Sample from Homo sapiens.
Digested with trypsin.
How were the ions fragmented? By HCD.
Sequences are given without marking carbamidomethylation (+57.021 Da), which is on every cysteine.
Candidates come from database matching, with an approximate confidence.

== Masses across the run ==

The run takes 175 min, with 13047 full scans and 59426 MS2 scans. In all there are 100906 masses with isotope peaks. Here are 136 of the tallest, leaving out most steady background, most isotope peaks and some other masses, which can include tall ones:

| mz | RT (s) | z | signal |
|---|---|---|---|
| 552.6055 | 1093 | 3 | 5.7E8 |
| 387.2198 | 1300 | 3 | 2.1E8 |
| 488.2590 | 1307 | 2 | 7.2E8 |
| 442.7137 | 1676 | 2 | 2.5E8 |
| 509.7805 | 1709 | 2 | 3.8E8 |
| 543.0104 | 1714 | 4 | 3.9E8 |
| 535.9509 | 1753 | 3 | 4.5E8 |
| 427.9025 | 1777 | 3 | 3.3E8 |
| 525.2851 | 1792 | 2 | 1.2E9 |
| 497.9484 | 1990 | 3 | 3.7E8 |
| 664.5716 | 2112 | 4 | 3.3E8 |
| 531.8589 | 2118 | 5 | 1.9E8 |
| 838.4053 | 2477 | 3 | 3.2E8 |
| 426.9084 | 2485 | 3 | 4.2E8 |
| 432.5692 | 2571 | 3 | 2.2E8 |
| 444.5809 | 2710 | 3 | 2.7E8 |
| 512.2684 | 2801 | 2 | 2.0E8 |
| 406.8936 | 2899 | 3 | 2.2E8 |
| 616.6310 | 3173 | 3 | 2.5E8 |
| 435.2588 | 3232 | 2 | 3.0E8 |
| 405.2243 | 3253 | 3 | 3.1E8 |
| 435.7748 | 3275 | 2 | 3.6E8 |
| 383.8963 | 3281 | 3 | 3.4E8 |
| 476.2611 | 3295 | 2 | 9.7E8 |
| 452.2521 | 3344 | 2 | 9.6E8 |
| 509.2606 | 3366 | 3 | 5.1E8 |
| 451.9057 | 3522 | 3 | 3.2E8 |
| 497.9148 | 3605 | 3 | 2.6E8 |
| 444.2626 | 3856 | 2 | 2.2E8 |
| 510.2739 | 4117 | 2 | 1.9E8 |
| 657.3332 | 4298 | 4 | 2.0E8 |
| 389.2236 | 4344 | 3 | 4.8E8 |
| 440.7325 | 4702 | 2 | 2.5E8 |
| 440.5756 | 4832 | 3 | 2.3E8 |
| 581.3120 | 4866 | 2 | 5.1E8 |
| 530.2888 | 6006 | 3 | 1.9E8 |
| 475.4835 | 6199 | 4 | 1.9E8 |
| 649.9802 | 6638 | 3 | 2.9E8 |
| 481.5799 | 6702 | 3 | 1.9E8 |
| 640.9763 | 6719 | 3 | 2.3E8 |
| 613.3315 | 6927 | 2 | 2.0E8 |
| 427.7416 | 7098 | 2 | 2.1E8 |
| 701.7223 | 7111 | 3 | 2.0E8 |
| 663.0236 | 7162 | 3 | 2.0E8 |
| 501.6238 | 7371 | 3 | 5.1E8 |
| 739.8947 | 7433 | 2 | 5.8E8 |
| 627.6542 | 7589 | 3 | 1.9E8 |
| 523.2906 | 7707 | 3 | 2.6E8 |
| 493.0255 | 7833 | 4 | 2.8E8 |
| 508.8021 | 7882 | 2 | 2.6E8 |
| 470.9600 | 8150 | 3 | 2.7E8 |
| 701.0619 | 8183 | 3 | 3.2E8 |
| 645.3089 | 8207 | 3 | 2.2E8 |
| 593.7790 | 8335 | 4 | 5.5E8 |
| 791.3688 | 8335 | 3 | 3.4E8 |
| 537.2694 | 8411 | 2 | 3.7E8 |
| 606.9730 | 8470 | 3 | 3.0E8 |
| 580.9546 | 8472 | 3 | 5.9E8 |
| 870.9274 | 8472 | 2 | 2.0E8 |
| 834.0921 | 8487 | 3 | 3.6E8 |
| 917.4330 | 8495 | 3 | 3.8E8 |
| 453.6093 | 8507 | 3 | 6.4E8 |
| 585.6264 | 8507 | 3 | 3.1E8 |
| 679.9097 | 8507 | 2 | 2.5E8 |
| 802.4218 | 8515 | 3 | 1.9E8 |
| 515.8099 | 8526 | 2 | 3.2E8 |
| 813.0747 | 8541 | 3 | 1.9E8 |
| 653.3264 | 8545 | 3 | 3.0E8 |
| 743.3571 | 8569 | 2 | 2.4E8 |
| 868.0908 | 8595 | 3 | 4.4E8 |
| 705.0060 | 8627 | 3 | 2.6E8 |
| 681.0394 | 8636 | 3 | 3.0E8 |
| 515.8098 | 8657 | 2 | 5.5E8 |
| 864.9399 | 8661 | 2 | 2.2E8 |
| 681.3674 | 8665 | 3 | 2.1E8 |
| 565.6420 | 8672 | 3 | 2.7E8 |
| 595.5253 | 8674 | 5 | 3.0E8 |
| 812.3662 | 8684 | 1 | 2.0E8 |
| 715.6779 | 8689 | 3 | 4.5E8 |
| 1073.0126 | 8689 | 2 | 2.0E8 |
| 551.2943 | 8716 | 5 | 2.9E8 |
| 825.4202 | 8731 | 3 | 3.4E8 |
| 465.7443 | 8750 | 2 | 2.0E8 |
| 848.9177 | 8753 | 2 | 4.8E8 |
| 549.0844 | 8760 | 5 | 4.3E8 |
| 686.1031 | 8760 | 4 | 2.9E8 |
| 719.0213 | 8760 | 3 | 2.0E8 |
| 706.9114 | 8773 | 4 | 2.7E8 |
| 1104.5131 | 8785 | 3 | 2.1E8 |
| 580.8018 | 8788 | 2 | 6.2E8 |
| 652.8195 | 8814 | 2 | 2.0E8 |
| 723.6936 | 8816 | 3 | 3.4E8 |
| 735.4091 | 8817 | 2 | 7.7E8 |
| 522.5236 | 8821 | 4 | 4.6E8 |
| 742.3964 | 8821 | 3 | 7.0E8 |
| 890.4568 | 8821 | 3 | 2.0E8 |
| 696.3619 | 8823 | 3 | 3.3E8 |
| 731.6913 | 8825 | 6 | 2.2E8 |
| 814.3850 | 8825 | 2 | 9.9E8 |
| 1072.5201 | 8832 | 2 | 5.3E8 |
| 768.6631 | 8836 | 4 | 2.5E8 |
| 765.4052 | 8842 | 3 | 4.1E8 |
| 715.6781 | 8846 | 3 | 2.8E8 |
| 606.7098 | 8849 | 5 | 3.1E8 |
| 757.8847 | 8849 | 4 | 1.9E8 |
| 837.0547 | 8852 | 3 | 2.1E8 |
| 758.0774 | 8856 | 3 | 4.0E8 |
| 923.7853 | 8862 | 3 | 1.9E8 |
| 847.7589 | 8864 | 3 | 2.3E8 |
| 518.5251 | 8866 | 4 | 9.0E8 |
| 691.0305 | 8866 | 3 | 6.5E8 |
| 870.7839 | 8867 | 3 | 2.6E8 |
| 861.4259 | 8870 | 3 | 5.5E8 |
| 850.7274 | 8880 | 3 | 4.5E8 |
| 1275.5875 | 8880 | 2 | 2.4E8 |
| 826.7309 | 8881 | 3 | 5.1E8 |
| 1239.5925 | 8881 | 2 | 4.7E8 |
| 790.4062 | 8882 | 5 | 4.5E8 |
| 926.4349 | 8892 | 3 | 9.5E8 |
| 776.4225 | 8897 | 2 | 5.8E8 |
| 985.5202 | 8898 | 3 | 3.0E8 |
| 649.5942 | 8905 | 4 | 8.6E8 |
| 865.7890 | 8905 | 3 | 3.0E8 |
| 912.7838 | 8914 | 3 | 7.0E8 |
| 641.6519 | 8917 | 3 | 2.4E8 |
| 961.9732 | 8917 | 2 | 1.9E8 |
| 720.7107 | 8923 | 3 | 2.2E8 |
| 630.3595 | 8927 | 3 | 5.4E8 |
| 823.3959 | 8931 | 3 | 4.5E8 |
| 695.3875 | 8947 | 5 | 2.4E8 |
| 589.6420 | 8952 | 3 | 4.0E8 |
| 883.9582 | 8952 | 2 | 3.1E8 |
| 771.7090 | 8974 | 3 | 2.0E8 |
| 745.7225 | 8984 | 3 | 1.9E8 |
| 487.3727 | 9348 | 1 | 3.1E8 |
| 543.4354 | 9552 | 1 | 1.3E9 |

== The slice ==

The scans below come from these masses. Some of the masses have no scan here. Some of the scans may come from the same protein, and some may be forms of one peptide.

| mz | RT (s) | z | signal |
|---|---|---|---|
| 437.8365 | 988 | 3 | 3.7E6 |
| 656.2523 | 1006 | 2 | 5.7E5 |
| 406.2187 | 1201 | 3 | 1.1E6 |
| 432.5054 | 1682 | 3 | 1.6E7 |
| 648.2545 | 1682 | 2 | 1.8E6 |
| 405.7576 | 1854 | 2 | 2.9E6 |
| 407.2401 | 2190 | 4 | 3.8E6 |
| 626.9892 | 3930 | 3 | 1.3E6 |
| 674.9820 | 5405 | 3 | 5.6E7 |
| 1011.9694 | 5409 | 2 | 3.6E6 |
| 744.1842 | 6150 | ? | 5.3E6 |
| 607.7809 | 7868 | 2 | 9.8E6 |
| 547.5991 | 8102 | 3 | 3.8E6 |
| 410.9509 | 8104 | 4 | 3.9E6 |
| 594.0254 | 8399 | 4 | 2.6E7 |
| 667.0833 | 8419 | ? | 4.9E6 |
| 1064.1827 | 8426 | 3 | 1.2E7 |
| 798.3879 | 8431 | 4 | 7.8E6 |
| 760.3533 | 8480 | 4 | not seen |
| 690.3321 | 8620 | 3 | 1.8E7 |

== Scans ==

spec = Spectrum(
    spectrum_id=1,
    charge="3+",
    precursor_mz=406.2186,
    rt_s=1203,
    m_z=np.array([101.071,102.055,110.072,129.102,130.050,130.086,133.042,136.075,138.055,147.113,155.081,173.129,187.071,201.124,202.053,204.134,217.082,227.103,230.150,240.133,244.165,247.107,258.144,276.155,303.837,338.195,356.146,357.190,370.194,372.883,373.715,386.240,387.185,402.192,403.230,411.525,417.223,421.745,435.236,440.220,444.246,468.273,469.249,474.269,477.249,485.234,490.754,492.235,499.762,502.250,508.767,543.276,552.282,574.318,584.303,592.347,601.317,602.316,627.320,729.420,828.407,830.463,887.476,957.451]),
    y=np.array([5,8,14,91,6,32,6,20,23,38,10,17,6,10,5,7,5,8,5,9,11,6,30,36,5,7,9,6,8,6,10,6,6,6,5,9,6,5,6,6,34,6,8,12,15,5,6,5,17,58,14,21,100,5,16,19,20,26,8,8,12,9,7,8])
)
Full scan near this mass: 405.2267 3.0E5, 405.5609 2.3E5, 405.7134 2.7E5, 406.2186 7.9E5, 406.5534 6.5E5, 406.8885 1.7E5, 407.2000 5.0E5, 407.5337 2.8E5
First choice: ISQ[+0.9840]GTKVPEEK 0.99
From: Protein kinase C beta type (PRKCB, P05771)
Peak labels: y1 = 147.113 | y2 = 276.155 | y4 = 502.250 | y5 = 601.317 | y6 = 729.420 | y7 = 830.463 | y8 = 887.476 | y8(2+) = 444.246 | y9(2+) = 508.767 | y10(2+) = 552.282 | b2 = 201.124 | b4 = 387.185 | y1-H2O = 129.102 | y1-NH3 = 130.086 | y2-H2O = 258.144 | y8-H2O(2+) = 435.236 | y9-H2O(2+) = 499.762 | y10-H2O(2+) = 543.276 | a2 = 173.129 | int Q[+0.9840]G = 187.071 | int SQ[+0.9840] = 217.082 | int PE = 227.103 | int TK = 230.150 | int PEE = 356.146 | int GTKV = 386.240 | imm E = 102.055

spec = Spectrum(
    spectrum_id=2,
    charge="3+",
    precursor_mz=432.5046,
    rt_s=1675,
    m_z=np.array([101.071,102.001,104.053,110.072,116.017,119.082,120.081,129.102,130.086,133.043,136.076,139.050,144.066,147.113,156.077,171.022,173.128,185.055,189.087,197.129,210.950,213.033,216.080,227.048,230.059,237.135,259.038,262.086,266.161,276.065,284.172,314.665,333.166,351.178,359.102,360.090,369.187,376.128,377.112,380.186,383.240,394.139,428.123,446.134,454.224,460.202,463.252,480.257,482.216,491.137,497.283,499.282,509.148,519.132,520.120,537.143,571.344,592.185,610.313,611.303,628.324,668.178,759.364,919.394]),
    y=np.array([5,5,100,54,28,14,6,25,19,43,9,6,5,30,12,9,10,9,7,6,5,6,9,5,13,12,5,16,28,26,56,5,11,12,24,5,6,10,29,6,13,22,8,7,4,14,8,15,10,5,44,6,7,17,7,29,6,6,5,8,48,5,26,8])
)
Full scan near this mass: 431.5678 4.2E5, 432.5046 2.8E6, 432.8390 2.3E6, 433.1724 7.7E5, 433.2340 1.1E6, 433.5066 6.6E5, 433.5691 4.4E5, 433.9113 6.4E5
First choice: CDTCMMNVHK 0.99
From: Protein kinase C beta type (PRKCB, P05771)
Peak labels: y1 = 147.113 | y2 = 284.172 | y3 = 383.240 | y4 = 497.283 | y5 = 628.324 | y5(2+) = 314.665 | y6 = 759.364 | y6(2+) = 380.186 | y7 = 919.394 | y7(2+) = 460.202 | b2 = 276.065 | b3 = 377.112 | b4 = 537.143 | b5 = 668.178 | y1-H2O = 129.102 | y1-NH3 = 130.086 | y2-H2O = 266.161 | y4-NH3 = 480.257 | y5-NH3 = 611.303 | b3-H2O = 359.102 | b4-H2O = 519.132 | a1 = 133.043 | a4 = 509.148 | int VH = 237.135 | int TC = 262.086 | int NVH = 351.178 | int MNVH = 482.216 | imm M = 104.053 | imm H = 110.072

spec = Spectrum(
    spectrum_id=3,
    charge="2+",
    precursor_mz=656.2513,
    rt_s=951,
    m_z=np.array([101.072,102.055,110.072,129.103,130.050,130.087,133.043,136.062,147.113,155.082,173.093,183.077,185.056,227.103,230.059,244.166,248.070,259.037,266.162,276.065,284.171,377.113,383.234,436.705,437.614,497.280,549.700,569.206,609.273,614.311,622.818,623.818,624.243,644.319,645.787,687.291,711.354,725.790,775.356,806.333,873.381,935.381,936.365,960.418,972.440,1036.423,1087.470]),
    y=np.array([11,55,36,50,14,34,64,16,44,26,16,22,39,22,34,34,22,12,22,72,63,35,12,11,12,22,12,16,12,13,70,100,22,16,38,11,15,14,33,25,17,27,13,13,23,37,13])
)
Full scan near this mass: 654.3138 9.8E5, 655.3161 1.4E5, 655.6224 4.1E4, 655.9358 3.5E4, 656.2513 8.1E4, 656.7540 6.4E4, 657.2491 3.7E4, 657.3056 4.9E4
Against scan 2, the neutral mass is about 16.00 Da heavier. Shared peaks include that scan's b2, b3, y1, y2, y3 and y4. Shifted by that mass: that scan's y5 to 644.319, y6 to 775.356, y7 to 935.381.
First choice: CDTCMM[+15.9949]NVHK 0.90 or CDTCM[+15.9949]MNVHK 0.10
These differ only in where the modification sits.
From: Protein kinase C beta type (PRKCB, P05771)
Peak labels for the first candidate: y1 = 147.113 | y2 = 284.171 | y3 = 383.234 | y4 = 497.280 | y5 = 644.319 | y6 = 775.356 | y7 = 935.381 | y8 = 1036.423 | b2 = 276.065 | b3 = 377.113 | y1-H2O = 129.103 | y1-NH3 = 130.087 | y2-H2O = 266.162 | y6-CH4SO = 711.354 | y8-CH4SO = 972.440 | y9-CH4SO = 1087.470 | a1 = 133.043 | a2 = 248.070 | imm H = 110.072

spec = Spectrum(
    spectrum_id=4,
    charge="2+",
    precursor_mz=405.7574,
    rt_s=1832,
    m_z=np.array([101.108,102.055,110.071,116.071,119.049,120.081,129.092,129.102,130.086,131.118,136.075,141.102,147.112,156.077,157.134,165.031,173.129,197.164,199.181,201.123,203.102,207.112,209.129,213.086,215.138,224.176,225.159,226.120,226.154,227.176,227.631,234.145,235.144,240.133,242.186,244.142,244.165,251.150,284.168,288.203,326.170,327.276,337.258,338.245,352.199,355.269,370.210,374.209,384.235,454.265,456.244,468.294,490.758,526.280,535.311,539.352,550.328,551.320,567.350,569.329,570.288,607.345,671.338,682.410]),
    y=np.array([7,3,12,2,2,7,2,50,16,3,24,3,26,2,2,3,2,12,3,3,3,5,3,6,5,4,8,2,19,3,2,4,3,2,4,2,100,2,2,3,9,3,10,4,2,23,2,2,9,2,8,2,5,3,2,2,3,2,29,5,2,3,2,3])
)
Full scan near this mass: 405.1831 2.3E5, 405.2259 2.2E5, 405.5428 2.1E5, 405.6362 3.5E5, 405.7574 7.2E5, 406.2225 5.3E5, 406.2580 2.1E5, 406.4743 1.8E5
First choice: KLIPDPK 0.98
From: Protein kinase C beta type (PRKCB, P05771) (or a close relative)
Peak labels: y1 = 147.112 | y2 = 244.165 | y4 = 456.244 | y5 = 569.329 | y6 = 682.410 | b2 = 242.186 | b3 = 355.269 | b5 = 567.350 | y1-H2O = 129.102 | y1-NH3 = 130.086 | y2-H2O = 226.154 | y5-H2O = 551.320 | b2-H2O = 224.176 | b2-NH3 = 225.159 | b3-H2O = 337.258 | b3-NH3 = 338.245 | b5-NH3 = 550.328 | a1 = 101.108 | a3 = 327.276 | a5 = 539.352 | int LI-CO = 199.181 | int PD = 213.086 | int LI = 227.176 | int IPD = 326.170

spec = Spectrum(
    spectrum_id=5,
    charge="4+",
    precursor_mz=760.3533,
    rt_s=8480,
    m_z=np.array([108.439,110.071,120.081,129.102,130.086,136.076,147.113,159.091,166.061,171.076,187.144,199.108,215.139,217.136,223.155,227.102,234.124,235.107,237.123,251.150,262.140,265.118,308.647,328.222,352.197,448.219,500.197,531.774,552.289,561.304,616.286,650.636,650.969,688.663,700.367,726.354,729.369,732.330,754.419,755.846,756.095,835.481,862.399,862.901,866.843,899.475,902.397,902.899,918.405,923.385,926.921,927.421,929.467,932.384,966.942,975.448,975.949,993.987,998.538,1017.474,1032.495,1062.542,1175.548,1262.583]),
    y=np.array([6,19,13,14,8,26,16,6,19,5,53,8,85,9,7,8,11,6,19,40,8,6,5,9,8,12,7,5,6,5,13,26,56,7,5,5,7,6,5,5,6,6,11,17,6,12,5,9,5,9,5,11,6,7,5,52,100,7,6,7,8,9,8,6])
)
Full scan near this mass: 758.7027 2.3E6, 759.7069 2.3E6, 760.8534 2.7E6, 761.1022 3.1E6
First choice: IHTYSSPTFCDHCGSLLYGLIHQGM[+15.9949]K 0.90
From: Protein kinase C beta type (PRKCB, P05771)
Peak labels: y1 = 147.113 | y5 = 616.286 | y5(2+) = 308.647 | y6 = 729.369 | y8 = 899.475 | y9 = 1062.542 | y9(2+) = 531.774 | y20(2+) = 1175.548 | y22(2+) = 1262.583 | b2 = 251.150 | b3 = 352.197 | b16(2+) = 932.384 | y1-H2O = 129.102 | y1-NH3 = 130.086 | y5-CH4SO = 552.289 | y8-CH4SO = 835.481 | y9-CH4SO = 998.538 | b15-H2O(2+) = 866.843 | b16-H2O(2+) = 923.385 | a2 = 223.155 | parent-H2O(4+) = 755.846 | parent-NH3(4+) = 756.095 | imm H = 110.071 | imm F = 120.081 | imm Y = 136.076

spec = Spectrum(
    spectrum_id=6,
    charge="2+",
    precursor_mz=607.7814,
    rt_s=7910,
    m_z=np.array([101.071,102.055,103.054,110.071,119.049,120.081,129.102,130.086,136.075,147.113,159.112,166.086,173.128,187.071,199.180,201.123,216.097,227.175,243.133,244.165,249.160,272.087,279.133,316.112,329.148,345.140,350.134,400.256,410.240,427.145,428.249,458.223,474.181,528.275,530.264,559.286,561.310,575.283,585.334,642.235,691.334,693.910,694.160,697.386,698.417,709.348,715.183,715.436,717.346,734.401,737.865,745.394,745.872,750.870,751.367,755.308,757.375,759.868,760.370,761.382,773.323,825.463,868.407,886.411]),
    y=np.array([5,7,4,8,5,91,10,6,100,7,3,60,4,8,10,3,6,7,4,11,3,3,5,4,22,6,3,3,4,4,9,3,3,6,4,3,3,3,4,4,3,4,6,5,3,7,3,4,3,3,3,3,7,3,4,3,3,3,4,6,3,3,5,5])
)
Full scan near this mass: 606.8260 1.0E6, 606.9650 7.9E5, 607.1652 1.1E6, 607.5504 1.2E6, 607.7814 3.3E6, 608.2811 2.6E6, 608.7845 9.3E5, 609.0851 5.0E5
First choice: LLSQEEGEYF 0.45
From: Protein kinase C beta type (PRKCB, P05771), if the peptide is right
Peak labels: y1 = 166.086 | y2 = 329.148 | b2 = 227.175 | b7 = 757.375 | b8 = 886.411 | b8-H2O = 868.407 | a2 = 199.180 | int LS-CO = 173.128 | int EG = 187.071 | int LS = 201.123 | int SQ = 216.097 | int EEG = 316.112 | int SQE = 345.140 | int GEY = 350.134 | int LSQE = 458.223 | int SQEE = 474.181 | imm Q = 101.071 | imm E = 102.055 | imm F = 120.081 | imm Y = 136.075

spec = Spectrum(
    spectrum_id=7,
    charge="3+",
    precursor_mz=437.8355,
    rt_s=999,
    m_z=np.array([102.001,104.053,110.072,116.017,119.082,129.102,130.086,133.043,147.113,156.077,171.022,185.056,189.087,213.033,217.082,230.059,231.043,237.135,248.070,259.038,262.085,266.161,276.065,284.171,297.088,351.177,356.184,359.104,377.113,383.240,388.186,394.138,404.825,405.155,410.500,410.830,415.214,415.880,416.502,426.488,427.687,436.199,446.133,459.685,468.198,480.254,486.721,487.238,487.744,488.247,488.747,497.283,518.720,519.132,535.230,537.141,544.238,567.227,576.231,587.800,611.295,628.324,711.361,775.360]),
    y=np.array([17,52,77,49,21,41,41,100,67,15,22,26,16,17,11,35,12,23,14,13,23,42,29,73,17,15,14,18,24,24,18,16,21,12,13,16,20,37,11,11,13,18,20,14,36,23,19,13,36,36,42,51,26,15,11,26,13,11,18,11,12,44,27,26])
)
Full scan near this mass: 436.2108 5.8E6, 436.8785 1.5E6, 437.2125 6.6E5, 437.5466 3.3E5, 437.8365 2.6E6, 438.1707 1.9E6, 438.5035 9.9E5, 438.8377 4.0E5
Same neutral mass as scan 3, at another charge. A modification may sit on another residue here, which would move the fragments between the two sites. The peaks in common include that scan's b2, b3, y1, y2, y3, y4 and y6.
First choice: CDTCM[+15.9949]MNVHK 0.98
From: Protein kinase C beta type (PRKCB, P05771)
Peak labels: y1 = 147.113 | y2 = 284.171 | y3 = 383.240 | y4 = 497.283 | y5 = 628.324 | y6 = 775.360 | y6(2+) = 388.186 | y7(2+) = 468.198 | y8(2+) = 518.720 | y9(2+) = 576.231 | b2 = 276.065 | b3 = 377.113 | b4 = 537.141 | y1-H2O = 129.102 | y1-NH3 = 130.086 | y2-H2O = 266.161 | y4-NH3 = 480.254 | y5-NH3 = 611.295 | y6-CH4SO = 711.361 | y6-CH4SO(2+) = 356.184 | y7-CH4SO(2+) = 436.199 | y7-NH3(2+) = 459.685 | y8-CH4SO(2+) = 486.721 | y9-CH4SO(2+) = 544.238 | y9-H2O(2+) = 567.227 | b3-H2O = 359.104 | b4-H2O = 519.132 | a1 = 133.043 | a2 = 248.070 | parent-CH4SO(3+) = 416.502 | int DT-CO = 189.087 | int DT = 217.082 | int VH = 237.135 | int TC = 262.085 | int NVH = 351.177 | imm M = 104.053 | imm H = 110.072

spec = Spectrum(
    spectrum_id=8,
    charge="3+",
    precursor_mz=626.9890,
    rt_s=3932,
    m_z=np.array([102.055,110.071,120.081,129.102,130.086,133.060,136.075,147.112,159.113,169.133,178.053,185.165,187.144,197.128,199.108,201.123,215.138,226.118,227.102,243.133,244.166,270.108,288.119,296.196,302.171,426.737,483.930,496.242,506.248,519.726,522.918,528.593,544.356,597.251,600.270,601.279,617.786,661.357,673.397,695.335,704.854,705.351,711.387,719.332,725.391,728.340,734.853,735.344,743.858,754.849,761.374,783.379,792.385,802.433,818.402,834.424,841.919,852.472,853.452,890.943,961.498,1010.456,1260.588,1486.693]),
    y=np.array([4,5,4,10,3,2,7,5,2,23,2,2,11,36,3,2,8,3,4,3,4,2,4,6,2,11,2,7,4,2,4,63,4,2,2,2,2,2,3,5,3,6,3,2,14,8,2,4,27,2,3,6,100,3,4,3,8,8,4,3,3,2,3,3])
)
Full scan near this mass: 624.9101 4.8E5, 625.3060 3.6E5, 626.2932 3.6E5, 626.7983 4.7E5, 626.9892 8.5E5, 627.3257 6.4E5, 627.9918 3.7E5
First choice: VPVPPEGSEANEELRQK 0.99
From: Protein kinase C beta type (PRKCB, P05771)
Peak labels: y1 = 147.112 | y4 = 544.356 | y5 = 673.397 | y6 = 802.433 | y12(2+) = 695.335 | y13(2+) = 743.858 | y14(2+) = 792.385 | y14(3+) = 528.593 | y15(2+) = 841.919 | b2 = 197.128 | b3 = 296.196 | y1-H2O = 129.102 | y1-NH3 = 130.086 | y13-H2O(2+) = 734.853 | y13-NH3(2+) = 735.344 | y14-H2O(2+) = 783.379 | a2 = 169.133 | int PE-CO = 199.108 | int EL-CO = 215.138 | int PE = 227.102 | int EL = 243.133 | int SEA-H2O = 270.108 | int SEA = 288.119 | int PPEGSE = 597.251 | imm E = 102.055

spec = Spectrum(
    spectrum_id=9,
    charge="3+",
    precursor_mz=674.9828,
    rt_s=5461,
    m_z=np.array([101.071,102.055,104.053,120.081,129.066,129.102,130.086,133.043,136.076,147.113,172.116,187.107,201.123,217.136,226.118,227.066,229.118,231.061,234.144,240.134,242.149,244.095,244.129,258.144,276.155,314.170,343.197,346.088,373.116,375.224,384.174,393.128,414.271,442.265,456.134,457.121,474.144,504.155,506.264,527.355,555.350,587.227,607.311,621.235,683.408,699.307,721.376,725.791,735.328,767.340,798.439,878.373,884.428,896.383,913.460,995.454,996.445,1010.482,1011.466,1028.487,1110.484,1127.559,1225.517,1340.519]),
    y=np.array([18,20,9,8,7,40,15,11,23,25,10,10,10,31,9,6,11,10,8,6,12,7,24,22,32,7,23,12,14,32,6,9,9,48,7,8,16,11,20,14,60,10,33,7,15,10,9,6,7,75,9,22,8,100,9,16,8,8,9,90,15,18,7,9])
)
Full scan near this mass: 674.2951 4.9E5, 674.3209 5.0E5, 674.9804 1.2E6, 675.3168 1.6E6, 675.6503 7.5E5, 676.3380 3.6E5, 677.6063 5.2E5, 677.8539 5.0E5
First choice: KDVVIQDDDVECTMVEK 0.99
From: Protein kinase C beta type (PRKCB, P05771) (or a close relative)
Peak labels: y1 = 147.113 | y2 = 276.155 | y3 = 375.224 | y4 = 506.264 | y5 = 607.311 | y6 = 767.340 | y6(2+) = 384.174 | y7 = 896.383 | y8 = 995.454 | y9 = 1110.484 | b2 = 244.129 | b3 = 343.197 | b4 = 442.265 | b5 = 555.350 | b6 = 683.408 | b7 = 798.439 | b8 = 913.460 | b9 = 1028.487 | b10 = 1127.559 | y1-H2O = 129.102 | y1-NH3 = 130.086 | y2-H2O = 258.144 | y7-H2O = 878.373 | y12-H2O(2+) = 725.791 | b2-H2O = 226.118 | b9-H2O = 1010.482 | b9-NH3 = 1011.466 | a4 = 414.271 | a5 = 527.355 | int VE-CO = 201.123 | int VE = 229.118 | int DD = 231.061 | int IQ = 242.149 | int DVV = 314.170 | int DDD = 346.088 | int CTM = 393.128 | int QDDD = 474.144 | imm Q = 101.071 | imm E = 102.055 | imm M = 104.053 | imm C(cam) = 133.043

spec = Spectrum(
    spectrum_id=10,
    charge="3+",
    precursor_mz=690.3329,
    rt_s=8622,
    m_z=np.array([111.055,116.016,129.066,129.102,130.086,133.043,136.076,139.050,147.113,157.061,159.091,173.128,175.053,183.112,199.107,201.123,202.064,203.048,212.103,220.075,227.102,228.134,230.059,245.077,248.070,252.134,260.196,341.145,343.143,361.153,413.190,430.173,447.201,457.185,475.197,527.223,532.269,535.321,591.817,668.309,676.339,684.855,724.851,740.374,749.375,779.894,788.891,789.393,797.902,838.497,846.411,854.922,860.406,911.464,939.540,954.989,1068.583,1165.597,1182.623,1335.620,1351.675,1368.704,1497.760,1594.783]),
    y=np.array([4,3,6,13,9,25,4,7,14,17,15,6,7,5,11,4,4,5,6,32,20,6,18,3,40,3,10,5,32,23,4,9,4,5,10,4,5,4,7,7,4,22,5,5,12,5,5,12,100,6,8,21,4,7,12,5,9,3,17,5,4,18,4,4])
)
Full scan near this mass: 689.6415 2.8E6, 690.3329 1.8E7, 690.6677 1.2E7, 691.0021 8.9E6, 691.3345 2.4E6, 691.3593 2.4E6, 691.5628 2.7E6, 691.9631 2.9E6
First choice: CSLNPEWNETFRFQLK 0.99
From: Protein kinase C beta type (PRKCB, P05771)
Peak labels: y1 = 147.113 | y2 = 260.196 | y4 = 535.321 | y6 = 838.497 | y7 = 939.540 | y8 = 1068.583 | y9 = 1182.623 | y9(2+) = 591.817 | y10 = 1368.704 | y10(2+) = 684.855 | y11(2+) = 749.375 | y12(2+) = 797.902 | y13(2+) = 854.922 | y14(2+) = 911.464 | y15(2+) = 954.989 | b2 = 248.070 | b3 = 361.153 | b4 = 475.197 | y1-H2O = 129.102 | y1-NH3 = 130.086 | y9-NH3 = 1165.597 | y10-NH3 = 1351.675 | y10-NH3(2+) = 676.339 | y11-H2O(2+) = 740.374 | y12-H2O(2+) = 788.891 | y12-NH3(2+) = 789.393 | y13-NH3(2+) = 846.411 | b2-H2O = 230.059 | b3-H2O = 343.143 | b4-H2O = 457.185 | a1 = 133.043 | a2 = 220.075 | a4 = 447.201 | int SL-CO = 173.128 | int SL-H2O = 183.112 | int PE-CO = 199.107 | int SL = 201.123 | int NP = 212.103 | int PE = 227.102 | int LN = 228.134 | int NPE = 341.145 | int EWN = 430.173 | int NPEW = 527.223 | imm W = 159.091

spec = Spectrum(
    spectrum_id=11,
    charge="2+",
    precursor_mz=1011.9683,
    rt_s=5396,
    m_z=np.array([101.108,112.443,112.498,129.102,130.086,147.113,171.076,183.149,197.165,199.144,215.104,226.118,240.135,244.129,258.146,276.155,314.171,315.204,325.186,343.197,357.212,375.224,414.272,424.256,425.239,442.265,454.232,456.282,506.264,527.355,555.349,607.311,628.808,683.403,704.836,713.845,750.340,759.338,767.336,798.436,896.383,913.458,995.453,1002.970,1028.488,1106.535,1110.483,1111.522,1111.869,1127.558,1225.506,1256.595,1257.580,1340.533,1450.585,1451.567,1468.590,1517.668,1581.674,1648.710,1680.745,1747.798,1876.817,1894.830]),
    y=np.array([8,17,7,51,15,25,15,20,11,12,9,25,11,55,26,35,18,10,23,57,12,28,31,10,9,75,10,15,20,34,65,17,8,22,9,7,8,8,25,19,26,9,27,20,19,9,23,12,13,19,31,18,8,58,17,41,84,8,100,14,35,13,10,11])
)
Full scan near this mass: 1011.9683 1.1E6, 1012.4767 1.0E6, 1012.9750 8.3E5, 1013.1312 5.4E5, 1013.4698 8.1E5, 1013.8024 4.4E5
Same neutral mass as scan 9, in a different charge state. Shared peaks include that scan's y2, y3, y4, y5, y6, y7, y8 and y9.
First choice: KDVVIQDDDVECTMVEK 0.99
From: Protein kinase C beta type (PRKCB, P05771) (or a close relative)
Peak labels: y1 = 147.113 | y2 = 276.155 | y3 = 375.224 | y4 = 506.264 | y5 = 607.311 | y6 = 767.336 | y7 = 896.383 | y8 = 995.453 | y9 = 1110.483 | y10 = 1225.506 | y11 = 1340.533 | y12 = 1468.590 | y13 = 1581.674 | y14 = 1680.745 | y16 = 1894.830 | b2 = 244.129 | b3 = 343.197 | b4 = 442.265 | b5 = 555.349 | b6 = 683.403 | b7 = 798.436 | b8 = 913.458 | b9 = 1028.488 | b10 = 1127.558 | b11 = 1256.595 | b11(2+) = 628.808 | b13 = 1517.668 | b13(2+) = 759.338 | b14 = 1648.710 | b15 = 1747.798 | b16 = 1876.817 | y1-H2O = 129.102 | y1-NH3 = 130.086 | y2-H2O = 258.146 | y3-H2O = 357.212 | y12-H2O = 1450.585 | y12-NH3 = 1451.567 | b2-H2O = 226.118 | b3-H2O = 325.186 | b4-H2O = 424.256 | b4-NH3 = 425.239 | b13-H2O(2+) = 750.340 | a1 = 101.108 | a3 = 315.204 | a4 = 414.272 | a5 = 527.355 | parent-H2O(2+) = 1002.970 | int VV = 199.144 | int DV = 215.104 | int DVV = 314.171

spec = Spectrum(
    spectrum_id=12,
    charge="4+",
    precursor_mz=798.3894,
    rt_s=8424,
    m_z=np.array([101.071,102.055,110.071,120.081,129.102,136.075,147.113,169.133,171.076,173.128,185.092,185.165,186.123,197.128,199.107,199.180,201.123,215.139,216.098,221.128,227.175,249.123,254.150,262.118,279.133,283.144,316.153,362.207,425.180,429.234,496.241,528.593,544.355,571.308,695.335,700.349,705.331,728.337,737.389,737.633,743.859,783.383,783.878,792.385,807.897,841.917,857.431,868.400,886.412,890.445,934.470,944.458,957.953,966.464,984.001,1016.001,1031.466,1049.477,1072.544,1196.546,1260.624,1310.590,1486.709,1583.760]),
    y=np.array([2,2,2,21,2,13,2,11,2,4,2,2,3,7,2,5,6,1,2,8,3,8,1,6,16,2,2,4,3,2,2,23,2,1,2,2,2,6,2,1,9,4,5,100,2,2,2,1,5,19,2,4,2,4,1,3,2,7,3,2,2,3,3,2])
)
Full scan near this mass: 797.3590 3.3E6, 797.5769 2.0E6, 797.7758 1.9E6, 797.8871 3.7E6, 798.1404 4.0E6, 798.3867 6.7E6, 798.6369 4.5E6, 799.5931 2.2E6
First choice: LLSQEEGEYFNVPVPPEGSEANEELRQK isolated at M+2 0.99
From: Protein kinase C beta type (PRKCB, P05771)
Peak labels: y1 = 147.113 | y4 = 544.355 | y11 = 1260.624 | y12(2+) = 695.335 | y13 = 1486.709 | y13(2+) = 743.859 | y13(3+) = 496.241 | y14 = 1583.760 | y14(2+) = 792.385 | y14(3+) = 528.593 | y15(2+) = 841.917 | y16(2+) = 890.445 | b2 = 227.175 | b5 = 571.308 | b6 = 700.349 | b8 = 886.412 | b9 = 1049.477 | b10 = 1196.546 | b11 = 1310.590 | y1-H2O = 129.102 | y14-H2O(2+) = 783.383 | y14-NH3(2+) = 783.878 | b8-H2O = 868.400 | b9-H2O = 1031.466 | a2 = 199.180 | int VP-CO = 169.133 | int LS-CO = 173.128 | int VP = 197.128 | int LS = 201.123 | int SQ = 216.098 | int FN = 262.118 | int YFN = 425.180 | imm Q = 101.071 | imm E = 102.055 | imm F = 120.081 | imm Y = 136.075

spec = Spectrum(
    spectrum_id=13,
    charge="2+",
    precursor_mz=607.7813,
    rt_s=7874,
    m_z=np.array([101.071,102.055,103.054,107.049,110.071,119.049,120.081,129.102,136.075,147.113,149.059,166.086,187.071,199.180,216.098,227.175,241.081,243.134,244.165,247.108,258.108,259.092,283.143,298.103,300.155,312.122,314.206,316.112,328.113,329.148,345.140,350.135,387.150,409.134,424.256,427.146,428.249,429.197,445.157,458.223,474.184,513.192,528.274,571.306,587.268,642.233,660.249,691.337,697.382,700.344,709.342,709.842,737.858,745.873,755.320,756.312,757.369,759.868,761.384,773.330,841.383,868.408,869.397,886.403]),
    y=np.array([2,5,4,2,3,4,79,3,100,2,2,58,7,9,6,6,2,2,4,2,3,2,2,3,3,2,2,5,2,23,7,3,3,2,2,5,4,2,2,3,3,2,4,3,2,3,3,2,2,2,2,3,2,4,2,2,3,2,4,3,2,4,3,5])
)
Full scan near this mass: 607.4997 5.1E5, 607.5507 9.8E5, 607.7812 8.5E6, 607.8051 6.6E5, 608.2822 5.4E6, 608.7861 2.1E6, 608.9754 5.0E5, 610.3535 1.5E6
First choice: LLSQEEGEYF 0.99
From: Protein kinase C beta type (PRKCB, P05771)
Peak labels: y1 = 166.086 | y2 = 329.148 | b2 = 227.175 | b3 = 314.206 | b5 = 571.306 | b6 = 700.344 | b7 = 757.369 | b4-H2O = 424.256 | b8-H2O = 868.408 | a2 = 199.180 | int EG = 187.071 | int SQ = 216.098 | int EE-H2O = 241.081 | int QE = 258.108 | int EE = 259.092 | int EEG-H2O = 298.103 | int EEG = 316.112 | int SQE = 345.140 | int GEY = 350.135 | int QEE = 387.150 | int EEGE = 445.157 | int LSQE = 458.223 | int SQEE = 474.184 | imm Q = 101.071 | imm E = 102.055 | imm F = 120.081 | imm Y = 136.075

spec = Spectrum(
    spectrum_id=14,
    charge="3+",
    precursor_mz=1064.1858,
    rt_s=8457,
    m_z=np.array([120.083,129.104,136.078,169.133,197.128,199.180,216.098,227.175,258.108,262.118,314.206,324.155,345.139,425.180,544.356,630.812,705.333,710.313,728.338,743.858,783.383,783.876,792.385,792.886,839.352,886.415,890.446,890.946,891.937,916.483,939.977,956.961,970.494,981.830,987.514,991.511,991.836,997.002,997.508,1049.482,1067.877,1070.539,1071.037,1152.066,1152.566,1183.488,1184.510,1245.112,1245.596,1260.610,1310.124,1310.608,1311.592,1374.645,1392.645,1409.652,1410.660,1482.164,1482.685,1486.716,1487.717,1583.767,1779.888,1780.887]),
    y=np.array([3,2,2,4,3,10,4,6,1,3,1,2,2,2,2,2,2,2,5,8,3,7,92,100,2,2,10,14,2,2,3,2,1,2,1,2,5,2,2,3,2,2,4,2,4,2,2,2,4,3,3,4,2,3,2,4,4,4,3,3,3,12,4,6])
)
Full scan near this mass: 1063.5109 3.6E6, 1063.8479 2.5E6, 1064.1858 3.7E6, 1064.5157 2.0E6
First choice: LLSQEEGEYFNVPVPPEGSEANEELRQK isolated at M+2 0.95
From: Protein kinase C beta type (PRKCB, P05771)
Peak labels: y4 = 544.356 | y7 = 916.483 | y8 = 987.514 | y11 = 1260.610 | y11(2+) = 630.812 | y13 = 1486.716 | y13(2+) = 743.858 | y14 = 1583.767 | y14(2+) = 792.385 | y16 = 1779.888 | y16(2+) = 890.446 | y17(2+) = 939.977 | y18(2+) = 997.002 | y19(2+) = 1070.539 | y20(2+) = 1152.066 | y22(2+) = 1245.112 | b2 = 227.175 | b3 = 314.206 | b8 = 886.415 | b9 = 1049.482 | b12 = 1409.652 | y8-NH3 = 970.494 | y14-H2O(2+) = 783.383 | y14-NH3(2+) = 783.876 | b12-NH3 = 1392.645 | a2 = 199.180 | int VP-CO = 169.133 | int VP = 197.128 | int SQ = 216.098 | int QE = 258.108 | int FN = 262.118 | int PPE = 324.155 | int SQE = 345.139 | int YFN = 425.180 | imm F = 120.083 | imm Y = 136.078 | y14(2+)+i = 792.886 | y16(2+)+i = 890.946 | y18(2+)+i = 997.508 | y19(2+)+i = 1071.037 | y20(2+)+i = 1152.566 | b12+i = 1410.660 | y13+i = 1487.717 | y16+i = 1780.887

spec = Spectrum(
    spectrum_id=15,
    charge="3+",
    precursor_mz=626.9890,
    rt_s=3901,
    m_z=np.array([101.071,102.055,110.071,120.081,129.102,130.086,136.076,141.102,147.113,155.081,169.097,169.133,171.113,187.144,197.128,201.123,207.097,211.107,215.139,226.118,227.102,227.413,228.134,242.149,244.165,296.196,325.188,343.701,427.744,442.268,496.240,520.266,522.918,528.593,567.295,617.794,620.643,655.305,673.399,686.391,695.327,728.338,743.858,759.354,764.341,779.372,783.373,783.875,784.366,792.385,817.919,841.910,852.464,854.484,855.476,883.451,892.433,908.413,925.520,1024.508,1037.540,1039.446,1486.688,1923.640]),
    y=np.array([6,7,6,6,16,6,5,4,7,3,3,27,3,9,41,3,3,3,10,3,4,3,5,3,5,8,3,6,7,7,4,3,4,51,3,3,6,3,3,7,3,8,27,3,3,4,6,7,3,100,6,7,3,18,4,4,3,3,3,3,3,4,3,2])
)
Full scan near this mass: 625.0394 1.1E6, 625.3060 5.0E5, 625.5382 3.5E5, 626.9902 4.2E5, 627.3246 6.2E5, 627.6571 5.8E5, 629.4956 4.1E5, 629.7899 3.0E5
Same precursor as scan 8. The peaks in common include scan 8's b3, y1, y5, y12(2+), y13(2+), y14(2+), y14(3+) and y15(2+).
First choice: VPVPPEGSEANEELRQK 0.90
From: Protein kinase C beta type (PRKCB, P05771)
Peak labels: y1 = 147.113 | y5 = 673.399 | y12(2+) = 695.327 | y13 = 1486.688 | y13(2+) = 743.858 | y14(2+) = 792.385 | y14(3+) = 528.593 | y15(2+) = 841.910 | b2 = 197.128 | b3 = 296.196 | b9 = 892.433 | y1-H2O = 129.102 | y1-NH3 = 130.086 | y14-H2O(2+) = 783.373 | y14-NH3(2+) = 783.875 | a2 = 169.133 | int PE = 227.102 | imm Q = 101.071 | imm E = 102.055

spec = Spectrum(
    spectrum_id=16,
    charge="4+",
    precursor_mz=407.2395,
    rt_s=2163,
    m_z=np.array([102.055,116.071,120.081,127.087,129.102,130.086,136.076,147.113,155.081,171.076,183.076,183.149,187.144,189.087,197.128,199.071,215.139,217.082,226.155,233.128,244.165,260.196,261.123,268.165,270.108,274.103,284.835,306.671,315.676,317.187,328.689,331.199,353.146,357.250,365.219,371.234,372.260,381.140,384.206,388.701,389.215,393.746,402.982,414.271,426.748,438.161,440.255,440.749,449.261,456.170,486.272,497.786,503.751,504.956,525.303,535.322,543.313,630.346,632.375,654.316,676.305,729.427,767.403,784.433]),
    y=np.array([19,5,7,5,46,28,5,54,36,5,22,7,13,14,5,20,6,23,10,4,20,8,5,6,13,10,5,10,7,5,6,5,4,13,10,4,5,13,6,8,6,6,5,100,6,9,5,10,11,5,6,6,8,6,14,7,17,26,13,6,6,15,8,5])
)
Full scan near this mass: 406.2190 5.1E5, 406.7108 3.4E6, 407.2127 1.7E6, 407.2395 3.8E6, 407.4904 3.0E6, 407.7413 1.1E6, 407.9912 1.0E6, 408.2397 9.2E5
First choice: LERKEIQPPYKPK 0.99
From: Protein kinase C beta type (PRKCB, P05771)
Peak labels: y1 = 147.113 | y2 = 244.165 | y3 = 372.260 | y4 = 535.322 | y4(2+) = 268.165 | y5 = 632.375 | y6 = 729.427 | y6(2+) = 365.219 | y12(3+) = 504.956 | b5(2+) = 328.689 | b7(2+) = 449.261 | b8(2+) = 497.786 | y1-H2O = 129.102 | y1-NH3 = 130.086 | y2-H2O = 226.155 | b7-H2O(2+) = 440.255 | b7-NH3(2+) = 440.749 | a2 = 215.139 | parent-NH3(4+) = 402.982 | int PYK = 389.215 | int PPYK = 486.272 | imm E = 102.055 | imm Y = 136.076

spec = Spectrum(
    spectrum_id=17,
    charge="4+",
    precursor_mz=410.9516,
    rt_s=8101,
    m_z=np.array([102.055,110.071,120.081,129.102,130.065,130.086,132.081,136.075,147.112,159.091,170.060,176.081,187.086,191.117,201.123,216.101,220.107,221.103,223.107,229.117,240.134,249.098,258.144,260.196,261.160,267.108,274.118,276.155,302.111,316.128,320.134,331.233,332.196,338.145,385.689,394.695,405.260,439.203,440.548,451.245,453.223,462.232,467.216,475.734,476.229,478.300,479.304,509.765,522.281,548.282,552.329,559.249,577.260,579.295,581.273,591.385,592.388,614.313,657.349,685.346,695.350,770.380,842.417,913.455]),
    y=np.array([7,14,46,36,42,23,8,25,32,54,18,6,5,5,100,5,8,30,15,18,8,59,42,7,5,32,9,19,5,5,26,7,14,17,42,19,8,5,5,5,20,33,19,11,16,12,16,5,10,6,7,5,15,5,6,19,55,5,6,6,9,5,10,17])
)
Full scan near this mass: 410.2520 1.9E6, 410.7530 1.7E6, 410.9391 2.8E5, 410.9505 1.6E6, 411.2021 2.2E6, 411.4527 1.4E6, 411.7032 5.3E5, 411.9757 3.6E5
First choice: EHAFFRYIDWEK 0.99
From: Protein kinase C beta type (PRKCB, P05771)
Peak labels: y1 = 147.112 | y2 = 276.155 | y3 = 462.232 | y4 = 577.260 | b2 = 267.108 | b3 = 338.145 | b6(2+) = 394.695 | b7(2+) = 476.229 | y1-H2O = 129.102 | y1-NH3 = 130.086 | y2-H2O = 258.144 | y3-NH3(2+) = 223.107 | y4-H2O = 559.249 | b2-H2O = 249.098 | b3-H2O = 320.134 | b6-H2O(2+) = 385.689 | b7-H2O(2+) = 467.216 | b9-H2O(2+) = 581.273 | a1 = 102.055 | int ID-CO = 201.123 | int ID = 229.117 | int DW-CO = 274.118 | int DW = 302.111 | int WE = 316.128 | int FFR = 451.245 | int AFFR = 522.281 | int RYID = 548.282 | imm H = 110.071 | imm F = 120.081 | imm Y = 136.075 | imm W = 159.091

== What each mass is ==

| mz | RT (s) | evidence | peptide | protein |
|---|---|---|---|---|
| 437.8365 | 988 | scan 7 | CDTCM[+15.9949]MNVHK | PRKCB |
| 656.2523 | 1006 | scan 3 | CDTCMM[+15.9949]NVHK (site uncertain) | PRKCB |
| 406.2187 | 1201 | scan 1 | ISQ[+0.9840]GTKVPEEK | PRKCB |
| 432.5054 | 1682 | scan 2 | CDTCMMNVHK | PRKCB |
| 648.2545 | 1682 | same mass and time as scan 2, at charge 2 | CDTCMMNVHK | PRKCB |
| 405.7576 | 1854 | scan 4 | KLIPDPK | PRKCB (or a close relative) |
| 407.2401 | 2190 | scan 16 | LERKEIQPPYKPK | PRKCB |
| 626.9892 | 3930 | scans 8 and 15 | VPVPPEGSEANEELRQK | PRKCB |
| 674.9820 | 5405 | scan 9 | KDVVIQDDDVECTMVEK | PRKCB (or a close relative) |
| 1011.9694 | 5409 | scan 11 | KDVVIQDDDVECTMVEK | PRKCB (or a close relative) |
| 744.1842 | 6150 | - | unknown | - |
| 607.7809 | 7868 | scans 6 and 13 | LLSQEEGEYF | PRKCB |
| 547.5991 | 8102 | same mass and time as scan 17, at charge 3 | EHAFFRYIDWEK | PRKCB |
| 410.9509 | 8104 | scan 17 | EHAFFRYIDWEK | PRKCB |
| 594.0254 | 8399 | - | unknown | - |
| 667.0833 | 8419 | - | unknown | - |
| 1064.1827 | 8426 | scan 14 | LLSQEEGEYFNVPVPPEGSEANEELRQK isolated at M+2 | PRKCB |
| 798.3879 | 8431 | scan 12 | LLSQEEGEYFNVPVPPEGSEANEELRQK isolated at M+2 | PRKCB |
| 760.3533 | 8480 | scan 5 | IHTYSSPTFCDHCGSLLYGLIHQGM[+15.9949]K | PRKCB |
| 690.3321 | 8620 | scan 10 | CSLNPEWNETFRFQLK | PRKCB |

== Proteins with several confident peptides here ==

- Scans 1, 2, 3, 4, 5, 7, 8, 9, 10, 11, 12, 13, 14, 15, 16 and 17: 11 peptides of Protein kinase C beta type (PRKCB, P05771). These scans cover residues 106-141, 199-205, 217-232, 277-304, 310-320, 375-391 and 596-620 of its 671 residues. 2 of the peptides could also come from a close relative. Scan 6 may belong here too.